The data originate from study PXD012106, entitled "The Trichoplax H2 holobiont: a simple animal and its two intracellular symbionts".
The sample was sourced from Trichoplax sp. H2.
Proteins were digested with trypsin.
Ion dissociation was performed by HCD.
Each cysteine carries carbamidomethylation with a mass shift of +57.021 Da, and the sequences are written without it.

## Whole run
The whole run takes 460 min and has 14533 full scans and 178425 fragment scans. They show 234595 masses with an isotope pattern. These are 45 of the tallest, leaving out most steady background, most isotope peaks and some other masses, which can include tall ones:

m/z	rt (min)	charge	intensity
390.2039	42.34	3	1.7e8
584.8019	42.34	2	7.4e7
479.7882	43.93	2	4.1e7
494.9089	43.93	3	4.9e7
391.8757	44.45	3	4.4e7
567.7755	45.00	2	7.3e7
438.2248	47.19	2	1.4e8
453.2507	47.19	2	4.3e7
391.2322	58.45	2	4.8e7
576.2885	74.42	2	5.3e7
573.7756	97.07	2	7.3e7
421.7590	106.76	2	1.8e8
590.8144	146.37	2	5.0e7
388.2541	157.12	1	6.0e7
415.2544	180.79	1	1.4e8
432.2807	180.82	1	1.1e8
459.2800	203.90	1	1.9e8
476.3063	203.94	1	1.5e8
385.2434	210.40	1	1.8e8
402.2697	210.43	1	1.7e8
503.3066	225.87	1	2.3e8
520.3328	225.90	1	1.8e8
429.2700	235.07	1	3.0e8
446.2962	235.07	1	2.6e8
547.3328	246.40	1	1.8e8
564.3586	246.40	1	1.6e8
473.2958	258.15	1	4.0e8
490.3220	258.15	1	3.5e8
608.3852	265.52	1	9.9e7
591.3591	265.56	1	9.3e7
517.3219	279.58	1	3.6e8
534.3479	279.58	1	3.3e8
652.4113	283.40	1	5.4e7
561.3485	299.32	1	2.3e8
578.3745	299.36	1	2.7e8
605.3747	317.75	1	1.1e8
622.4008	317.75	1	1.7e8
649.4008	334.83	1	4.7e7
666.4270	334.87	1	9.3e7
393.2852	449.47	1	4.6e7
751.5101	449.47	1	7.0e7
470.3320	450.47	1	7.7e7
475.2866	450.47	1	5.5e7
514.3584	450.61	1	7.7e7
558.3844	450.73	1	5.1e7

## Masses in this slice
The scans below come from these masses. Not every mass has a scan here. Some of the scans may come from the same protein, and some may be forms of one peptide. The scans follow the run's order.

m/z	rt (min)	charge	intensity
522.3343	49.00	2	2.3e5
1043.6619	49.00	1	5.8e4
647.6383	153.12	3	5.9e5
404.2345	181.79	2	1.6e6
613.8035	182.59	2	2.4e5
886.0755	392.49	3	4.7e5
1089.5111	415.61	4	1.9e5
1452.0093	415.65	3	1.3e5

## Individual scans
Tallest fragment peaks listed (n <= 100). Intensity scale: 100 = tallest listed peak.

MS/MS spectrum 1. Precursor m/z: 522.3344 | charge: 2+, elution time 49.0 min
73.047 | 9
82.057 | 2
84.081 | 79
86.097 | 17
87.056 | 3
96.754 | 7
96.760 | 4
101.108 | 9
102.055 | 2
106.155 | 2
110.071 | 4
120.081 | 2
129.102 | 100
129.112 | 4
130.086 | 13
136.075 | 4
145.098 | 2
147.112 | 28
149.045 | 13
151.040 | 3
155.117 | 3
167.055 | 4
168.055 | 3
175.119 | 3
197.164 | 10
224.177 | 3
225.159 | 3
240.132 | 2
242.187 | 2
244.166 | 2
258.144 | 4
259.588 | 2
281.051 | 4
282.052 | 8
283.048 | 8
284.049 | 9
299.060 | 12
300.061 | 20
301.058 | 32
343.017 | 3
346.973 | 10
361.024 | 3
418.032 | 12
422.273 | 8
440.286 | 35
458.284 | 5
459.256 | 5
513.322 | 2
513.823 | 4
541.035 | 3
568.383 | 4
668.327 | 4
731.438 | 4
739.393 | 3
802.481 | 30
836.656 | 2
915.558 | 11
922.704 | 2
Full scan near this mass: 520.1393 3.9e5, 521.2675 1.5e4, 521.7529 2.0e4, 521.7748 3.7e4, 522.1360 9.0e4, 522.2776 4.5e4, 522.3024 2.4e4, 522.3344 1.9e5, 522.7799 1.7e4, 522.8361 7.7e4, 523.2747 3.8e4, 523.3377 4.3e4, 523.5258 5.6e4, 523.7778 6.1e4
Interpretation: KLAYKPPVK
Assignment confidence: high, 99%
Other contenders: n/a
From: Cytochrome c1, heme protein, mitochondrial (TRIADDRAFT_37081, B3RJF4, Trichoplax adhaerens)
Assigned peaks: 147.112 (y1), 440.286 (y4), 568.383 (y5), 731.438 (y6), 802.481 (y7), 915.558 (y8), 458.284 (y8++), 242.187 (b2), 129.102 (y1-H2O), 130.086 (y1-NH3), 422.273 (y4-H2O), 224.177 (b2-H2O), 225.159 (b2-NH3), 459.256 (b4-NH3), 101.108 (a1), 513.322 (p-H2O++), 513.823 (p-NH3++), 84.081 (imm(K-NH3)), 86.097 (imm(L/I)), 136.075 (imm(Y))

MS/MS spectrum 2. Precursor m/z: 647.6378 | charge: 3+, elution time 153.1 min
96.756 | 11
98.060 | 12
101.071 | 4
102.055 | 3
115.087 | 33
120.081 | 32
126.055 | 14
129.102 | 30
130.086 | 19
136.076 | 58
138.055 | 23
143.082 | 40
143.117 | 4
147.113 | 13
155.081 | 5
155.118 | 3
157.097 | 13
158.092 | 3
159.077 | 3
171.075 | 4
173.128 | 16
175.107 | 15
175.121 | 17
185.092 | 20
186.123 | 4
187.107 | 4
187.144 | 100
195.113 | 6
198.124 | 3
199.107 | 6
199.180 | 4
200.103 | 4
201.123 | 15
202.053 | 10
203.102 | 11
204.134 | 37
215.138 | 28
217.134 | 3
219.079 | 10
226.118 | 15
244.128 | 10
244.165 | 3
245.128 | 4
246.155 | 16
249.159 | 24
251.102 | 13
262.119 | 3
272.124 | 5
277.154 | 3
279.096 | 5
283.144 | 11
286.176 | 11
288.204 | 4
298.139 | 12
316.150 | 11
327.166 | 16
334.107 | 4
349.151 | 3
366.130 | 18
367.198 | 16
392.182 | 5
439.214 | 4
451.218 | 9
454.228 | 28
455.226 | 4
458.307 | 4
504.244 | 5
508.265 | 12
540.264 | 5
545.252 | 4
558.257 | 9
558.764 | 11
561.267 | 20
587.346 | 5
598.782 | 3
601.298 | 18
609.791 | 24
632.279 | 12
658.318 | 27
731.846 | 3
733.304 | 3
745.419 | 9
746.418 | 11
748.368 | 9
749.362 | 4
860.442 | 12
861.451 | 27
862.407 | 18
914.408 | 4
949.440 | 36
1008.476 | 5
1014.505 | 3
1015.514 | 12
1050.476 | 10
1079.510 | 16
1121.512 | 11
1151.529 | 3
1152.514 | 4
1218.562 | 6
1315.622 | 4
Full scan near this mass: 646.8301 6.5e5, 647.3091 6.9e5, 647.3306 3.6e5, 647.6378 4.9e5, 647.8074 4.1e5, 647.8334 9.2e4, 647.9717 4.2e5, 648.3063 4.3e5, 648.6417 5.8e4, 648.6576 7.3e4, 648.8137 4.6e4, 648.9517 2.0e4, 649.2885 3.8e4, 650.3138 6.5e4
Interpretation: LSDYFPPPYKNDEEAR
Assignment confidence: high, 99%
Other contenders: n/a
From: Cytochrome c1, heme protein, mitochondrial (TRIADDRAFT_37081, B3RJF4, Trichoplax adhaerens)
Assigned peaks: 175.121 (y1), 246.155 (y2), 504.244 (y4), 733.304 (y6), 1121.512 (y9), 561.267 (y9++), 1218.562 (y10), 609.791 (y10++), 1315.622 (y11), 658.318 (y11++), 731.846 (y12++), 914.408 (y15++), 201.123 (b2), 316.150 (b3), 158.092 (y1-NH3), 298.139 (b3-H2O), 173.128 (a2), 366.130 (internal SDY), 455.226 (internal PPPY), 102.055 (imm(E)), 120.081 (imm(F)), 136.076 (imm(Y))
Apparently also in the isolation window: AATTSNFFSYGK (2+, m/z 647.31): 143.082 (b2), 147.113 (y1), 204.134 (y2), 244.128 (b3), 367.198 (y3), 454.228 (y4), 601.298 (y5), 748.368 (y6), 862.407 (y7), 949.440 (y8), 1151.529 (y10)

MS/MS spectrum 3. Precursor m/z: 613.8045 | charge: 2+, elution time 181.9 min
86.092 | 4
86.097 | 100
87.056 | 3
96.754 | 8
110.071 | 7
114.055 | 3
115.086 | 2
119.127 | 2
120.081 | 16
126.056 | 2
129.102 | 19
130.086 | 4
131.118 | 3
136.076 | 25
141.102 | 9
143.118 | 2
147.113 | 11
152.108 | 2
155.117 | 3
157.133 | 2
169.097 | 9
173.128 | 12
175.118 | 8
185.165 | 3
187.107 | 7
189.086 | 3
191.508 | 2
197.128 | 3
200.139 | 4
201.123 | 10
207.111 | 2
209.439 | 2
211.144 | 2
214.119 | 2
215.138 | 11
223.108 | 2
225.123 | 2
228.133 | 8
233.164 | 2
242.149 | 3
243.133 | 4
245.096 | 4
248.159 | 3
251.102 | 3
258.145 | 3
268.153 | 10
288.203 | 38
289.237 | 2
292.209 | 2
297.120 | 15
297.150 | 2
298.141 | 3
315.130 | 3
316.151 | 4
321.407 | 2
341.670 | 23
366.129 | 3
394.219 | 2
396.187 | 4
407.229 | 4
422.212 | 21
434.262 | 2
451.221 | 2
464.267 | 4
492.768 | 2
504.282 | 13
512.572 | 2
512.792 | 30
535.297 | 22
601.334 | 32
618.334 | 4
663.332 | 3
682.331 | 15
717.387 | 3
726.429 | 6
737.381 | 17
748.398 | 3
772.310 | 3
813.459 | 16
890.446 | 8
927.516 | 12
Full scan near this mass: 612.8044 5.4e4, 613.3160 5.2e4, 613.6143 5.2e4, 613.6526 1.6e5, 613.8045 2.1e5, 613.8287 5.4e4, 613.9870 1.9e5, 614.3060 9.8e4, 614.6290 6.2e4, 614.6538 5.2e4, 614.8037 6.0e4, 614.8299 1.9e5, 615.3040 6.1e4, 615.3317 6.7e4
Relative to scan 2, this peptide measures about 714.30 Da lighter. Shared peaks include scan 2's b2 and b3. Moved by the same mass: scan 2's y11 to 601.334 (y5 here).
Interpretation: LSDYFPPPYK
Assignment confidence: fairly high, 90%
Other contenders: n/a
From: Cytochrome c1, heme protein, mitochondrial (TRIADDRAFT_37081, B3RJF4, Trichoplax adhaerens)
Assigned peaks: 147.113 (y1), 407.229 (y3), 504.282 (y4), 601.334 (y5), 748.398 (y6), 201.123 (b2), 316.151 (b3), 129.102 (y1-H2O), 130.086 (y1-NH3), 298.141 (b3-H2O), 173.128 (a2), 366.129 (internal SDY), 86.097 (imm(L/I)), 120.081 (imm(F)), 136.076 (imm(Y))

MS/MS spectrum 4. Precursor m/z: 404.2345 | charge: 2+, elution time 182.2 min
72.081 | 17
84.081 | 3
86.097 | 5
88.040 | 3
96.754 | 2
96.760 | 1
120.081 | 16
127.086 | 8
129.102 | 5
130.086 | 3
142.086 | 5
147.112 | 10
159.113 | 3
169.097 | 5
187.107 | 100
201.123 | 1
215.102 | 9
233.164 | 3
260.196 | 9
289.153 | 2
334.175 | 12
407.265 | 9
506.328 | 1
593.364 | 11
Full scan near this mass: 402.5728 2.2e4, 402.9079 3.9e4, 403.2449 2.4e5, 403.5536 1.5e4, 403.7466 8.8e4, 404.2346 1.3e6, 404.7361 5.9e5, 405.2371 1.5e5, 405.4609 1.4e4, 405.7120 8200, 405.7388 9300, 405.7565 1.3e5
Interpretation: DVSVFLK
Assignment confidence: high, 99%
Other contenders: n/a
From: Cytochrome c1, heme protein, mitochondrial (TRIADDRAFT_37081, B3RJF4, Trichoplax adhaerens)
Assigned peaks: 147.112 (y1), 260.196 (y2), 407.265 (y3), 506.328 (y4), 593.364 (y5), 215.102 (b2), 129.102 (y1-H2O), 130.086 (y1-NH3), 88.040 (a1), 187.107 (a2), 334.175 (internal SVF), 72.081 (imm(V)), 84.081 (imm(K-NH3)), 86.097 (imm(L/I)), 120.081 (imm(F))

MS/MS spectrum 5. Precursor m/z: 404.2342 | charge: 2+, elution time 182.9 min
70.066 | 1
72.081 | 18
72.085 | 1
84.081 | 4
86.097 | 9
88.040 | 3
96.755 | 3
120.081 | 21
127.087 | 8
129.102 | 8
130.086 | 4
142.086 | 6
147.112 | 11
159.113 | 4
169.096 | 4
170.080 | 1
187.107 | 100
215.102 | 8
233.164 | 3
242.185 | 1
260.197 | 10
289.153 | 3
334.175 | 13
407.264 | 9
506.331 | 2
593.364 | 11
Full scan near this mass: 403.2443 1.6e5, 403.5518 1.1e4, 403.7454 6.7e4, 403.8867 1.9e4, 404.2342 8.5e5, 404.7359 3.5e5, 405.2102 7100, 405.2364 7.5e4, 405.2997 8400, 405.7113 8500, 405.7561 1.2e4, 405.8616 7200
Same precursor as scan 4. The peaks in common include scan 4's b2, y1, y2, y3, y4 and y5.
Interpretation: DVSVFLK
Assignment confidence: high, 99%
Other contenders: n/a
From: Cytochrome c1, heme protein, mitochondrial (TRIADDRAFT_37081, B3RJF4, Trichoplax adhaerens)
Assigned peaks: 147.112 (y1), 260.197 (y2), 407.264 (y3), 506.331 (y4), 593.364 (y5), 215.102 (b2), 129.102 (y1-H2O), 130.086 (y1-NH3), 242.185 (y2-H2O), 88.040 (a1), 187.107 (a2), 334.175 (internal SVF), 72.081 (imm(V)), 84.081 (imm(K-NH3)), 86.097 (imm(L/I)), 120.081 (imm(F))

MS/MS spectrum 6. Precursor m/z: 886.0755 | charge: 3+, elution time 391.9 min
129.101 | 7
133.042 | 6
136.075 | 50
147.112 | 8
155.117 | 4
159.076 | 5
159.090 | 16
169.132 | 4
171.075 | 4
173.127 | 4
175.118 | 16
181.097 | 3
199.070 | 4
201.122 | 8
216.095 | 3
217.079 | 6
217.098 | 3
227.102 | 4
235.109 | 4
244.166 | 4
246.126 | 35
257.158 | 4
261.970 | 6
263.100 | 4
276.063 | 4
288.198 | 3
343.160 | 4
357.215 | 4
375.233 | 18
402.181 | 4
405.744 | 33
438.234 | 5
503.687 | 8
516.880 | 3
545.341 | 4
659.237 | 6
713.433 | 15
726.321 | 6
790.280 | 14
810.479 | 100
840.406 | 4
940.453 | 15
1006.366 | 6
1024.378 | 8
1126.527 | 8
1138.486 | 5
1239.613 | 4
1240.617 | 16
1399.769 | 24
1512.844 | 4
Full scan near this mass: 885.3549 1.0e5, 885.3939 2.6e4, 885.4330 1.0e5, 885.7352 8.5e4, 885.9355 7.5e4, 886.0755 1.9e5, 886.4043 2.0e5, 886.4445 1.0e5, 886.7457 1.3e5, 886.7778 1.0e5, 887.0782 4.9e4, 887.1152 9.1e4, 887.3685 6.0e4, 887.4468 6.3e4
Interpretation: HGGEDYMFSLLTGYCDPPAGITVR
Assignment confidence: fairly high, 90%
Other contenders: n/a
From: Cytochrome c1, heme protein, mitochondrial (TRIADDRAFT_37081, B3RJF4, Trichoplax adhaerens)
Assigned peaks: 175.118 (y1), 375.233 (y3), 545.341 (y5), 713.433 (y7), 357.215 (y7++), 810.479 (y8), 405.744 (y8++), 659.237 (b6), 790.280 (b7), 1024.378 (b9), 257.158 (y2-NH3), 1006.366 (b9-H2O), 503.687 (b9-H2O++), 159.076 (internal TG), 173.127 (internal SL-CO), 201.122 (internal SL), 217.098 (internal FS-H2O), 235.109 (internal FS), 276.063 (internal CD), 133.042 (imm(C(cam))), 136.075 (imm(Y))

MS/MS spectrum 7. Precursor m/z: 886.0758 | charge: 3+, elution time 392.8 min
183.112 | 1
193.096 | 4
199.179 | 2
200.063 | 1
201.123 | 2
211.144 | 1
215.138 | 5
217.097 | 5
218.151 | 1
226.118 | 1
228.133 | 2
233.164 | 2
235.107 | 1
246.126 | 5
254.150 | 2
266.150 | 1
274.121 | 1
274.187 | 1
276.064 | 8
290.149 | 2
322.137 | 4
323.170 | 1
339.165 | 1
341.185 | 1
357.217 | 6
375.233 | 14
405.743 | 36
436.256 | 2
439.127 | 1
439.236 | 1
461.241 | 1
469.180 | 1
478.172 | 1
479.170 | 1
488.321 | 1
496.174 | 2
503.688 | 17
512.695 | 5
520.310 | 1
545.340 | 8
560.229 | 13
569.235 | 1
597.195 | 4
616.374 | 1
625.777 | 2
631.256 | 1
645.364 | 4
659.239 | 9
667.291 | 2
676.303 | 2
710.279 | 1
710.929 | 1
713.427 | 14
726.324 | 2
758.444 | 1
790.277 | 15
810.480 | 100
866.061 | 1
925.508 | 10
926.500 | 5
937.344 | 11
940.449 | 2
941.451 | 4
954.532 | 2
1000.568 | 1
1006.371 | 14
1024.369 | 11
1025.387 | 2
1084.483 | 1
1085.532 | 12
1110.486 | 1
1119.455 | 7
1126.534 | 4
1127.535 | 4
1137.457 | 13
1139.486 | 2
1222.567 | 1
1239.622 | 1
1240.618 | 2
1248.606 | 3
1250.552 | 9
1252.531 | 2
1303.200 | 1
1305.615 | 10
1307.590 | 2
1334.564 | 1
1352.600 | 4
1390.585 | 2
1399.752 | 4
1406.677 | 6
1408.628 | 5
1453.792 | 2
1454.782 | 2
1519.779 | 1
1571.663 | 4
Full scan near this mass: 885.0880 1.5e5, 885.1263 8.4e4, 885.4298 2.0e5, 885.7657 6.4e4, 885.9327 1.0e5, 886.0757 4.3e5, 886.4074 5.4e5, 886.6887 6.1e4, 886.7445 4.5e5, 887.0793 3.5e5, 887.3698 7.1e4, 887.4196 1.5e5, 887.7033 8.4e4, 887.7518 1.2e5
The same precursor as scan 6. Shared peaks include scan 6's b7, b9, y3, y5, y7, y7++, y8 and y8++.
Interpretation: HGGEDYMFSLLTGYCDPPAGITVR
Assignment confidence: high, 99%
Other contenders: n/a
From: Cytochrome c1, heme protein, mitochondrial (TRIADDRAFT_37081, B3RJF4, Trichoplax adhaerens)
Assigned peaks: 274.187 (y2), 375.233 (y3), 488.321 (y4), 545.340 (y5), 616.374 (y6), 713.427 (y7), 357.217 (y7++), 810.480 (y8), 405.743 (y8++), 925.508 (y9), 1085.532 (y10), 1248.606 (y11), 1305.615 (y12), 1406.677 (y13), 1519.779 (y14), 496.174 (b5), 659.239 (b6), 790.277 (b7), 937.344 (b8), 469.180 (b8++), 1024.369 (b9), 512.695 (b9++), 1137.457 (b10), 569.235 (b10++), 1250.552 (b11), 625.777 (b11++), 676.303 (b12++), 1408.628 (b13), 1571.663 (b14), 1222.567 (y22-H2O++), 478.172 (b5-H2O), 1006.371 (b9-H2O), 503.688 (b9-H2O++), 1119.455 (b10-H2O), 560.229 (b10-H2O++), 667.291 (b12-H2O++), 1390.585 (b13-H2O), 183.112 (internal SL-H2O), 201.123 (internal SL), 215.138 (internal LT), 217.097 (internal FS-H2O), 226.118 (internal PAG), 235.107 (internal FS), 266.150 (internal PPA), 276.064 (internal CD), 322.137 (internal TGY), 323.170 (internal PPAG), 436.256 (internal PPAGI), 439.127 (internal YCD)

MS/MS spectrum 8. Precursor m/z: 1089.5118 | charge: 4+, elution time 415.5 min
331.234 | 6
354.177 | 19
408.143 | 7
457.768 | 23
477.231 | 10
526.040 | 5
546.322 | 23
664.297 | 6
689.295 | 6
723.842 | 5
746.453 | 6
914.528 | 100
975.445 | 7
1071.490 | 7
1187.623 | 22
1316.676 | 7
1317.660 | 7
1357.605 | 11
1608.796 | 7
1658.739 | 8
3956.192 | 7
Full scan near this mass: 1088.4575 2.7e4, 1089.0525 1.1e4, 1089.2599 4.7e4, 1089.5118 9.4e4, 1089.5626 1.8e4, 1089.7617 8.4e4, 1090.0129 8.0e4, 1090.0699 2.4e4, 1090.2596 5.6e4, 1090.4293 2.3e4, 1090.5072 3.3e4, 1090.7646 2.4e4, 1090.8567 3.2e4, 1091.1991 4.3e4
Interpretation: EGLSYNPYFTGGAIGMPQQLFDDMLEYEDGTPATVSQLAK with an M+1 precursor
Assignment confidence: fairly high, 90%
Other contenders: n/a
From: Cytochrome c1, heme protein, mitochondrial (TRIADDRAFT_37081, B3RJF4, Trichoplax adhaerens)
Assigned peaks: 331.234 (y3), 546.322 (y5), 746.453 (y7), 914.528 (y9), 457.768 (y9++), 1187.623 (y12), 1316.676 (y13), 1608.796 (y15), 664.297 (b6), 1071.490 (b9), 1357.605 (b13), 1658.739 (b16), 975.445 (y18-H2O++), 354.177 (internal PQQ), 408.143 (internal YED)

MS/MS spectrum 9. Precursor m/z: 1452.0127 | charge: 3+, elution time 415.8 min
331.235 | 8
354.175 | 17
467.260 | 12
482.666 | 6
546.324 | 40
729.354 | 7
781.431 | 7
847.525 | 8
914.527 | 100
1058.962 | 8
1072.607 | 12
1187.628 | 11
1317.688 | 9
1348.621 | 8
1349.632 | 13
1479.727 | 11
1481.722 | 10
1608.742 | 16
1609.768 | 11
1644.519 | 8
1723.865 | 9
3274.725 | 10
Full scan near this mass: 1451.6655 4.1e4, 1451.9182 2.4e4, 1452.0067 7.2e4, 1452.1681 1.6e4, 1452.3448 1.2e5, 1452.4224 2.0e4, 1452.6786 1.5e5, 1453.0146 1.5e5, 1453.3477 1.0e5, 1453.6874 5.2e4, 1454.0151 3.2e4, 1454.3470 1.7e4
Interpretation: EGLSYNPYFTGGAIGMPQQLFDDMLEYEDGTPATVSQLAK
Assignment confidence: low, 60%
Other contenders: something unlisted [low, 40%]
From: Cytochrome c1, heme protein, mitochondrial (TRIADDRAFT_37081, B3RJF4, Trichoplax adhaerens), if the peptide is right
Assigned peaks: 331.235 (y3), 546.324 (y5), 914.527 (y9), 1072.607 (y11), 1187.628 (y12), 1479.727 (y14), 1348.621 (y24++), 354.175 (internal PQQ), 467.260 (internal PQQL), 729.354 (internal PQQLFD)

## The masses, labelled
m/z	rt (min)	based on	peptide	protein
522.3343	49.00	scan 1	KLAYKPPVK	Cytochrome c1, heme protein, mitochondrial (B3RJF4)
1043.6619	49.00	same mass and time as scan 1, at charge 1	KLAYKPPVK	Cytochrome c1, heme protein, mitochondrial (B3RJF4)
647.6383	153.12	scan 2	LSDYFPPPYKNDEEAR	Cytochrome c1, heme protein, mitochondrial (B3RJF4)
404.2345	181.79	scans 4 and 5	DVSVFLK	Cytochrome c1, heme protein, mitochondrial (B3RJF4)
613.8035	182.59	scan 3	LSDYFPPPYK	Cytochrome c1, heme protein, mitochondrial (B3RJF4)
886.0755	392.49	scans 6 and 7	HGGEDYMFSLLTGYCDPPAGITVR	Cytochrome c1, heme protein, mitochondrial (B3RJF4)
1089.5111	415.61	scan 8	EGLSYNPYFTGGAIGMPQQLFDDMLEYEDGTPATVSQLAK with an M+1 precursor	Cytochrome c1, heme protein, mitochondrial (B3RJF4)
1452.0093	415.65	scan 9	EGLSYNPYFTGGAIGMPQQLFDDMLEYEDGTPATVSQLAK (uncertain)	Cytochrome c1, heme protein, mitochondrial (B3RJF4), if the peptide is right

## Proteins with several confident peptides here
- Scans 1, 2, 3, 4, 5, 6, 7 and 8: 6 peptides of Cytochrome c1, heme protein, mitochondrial (TRIADDRAFT_37081, B3RJF4, Trichoplax adhaerens). These scans cover residues 92-107, 126-196 and 239-247 of its 247 residues. Scan 9 may belong here too.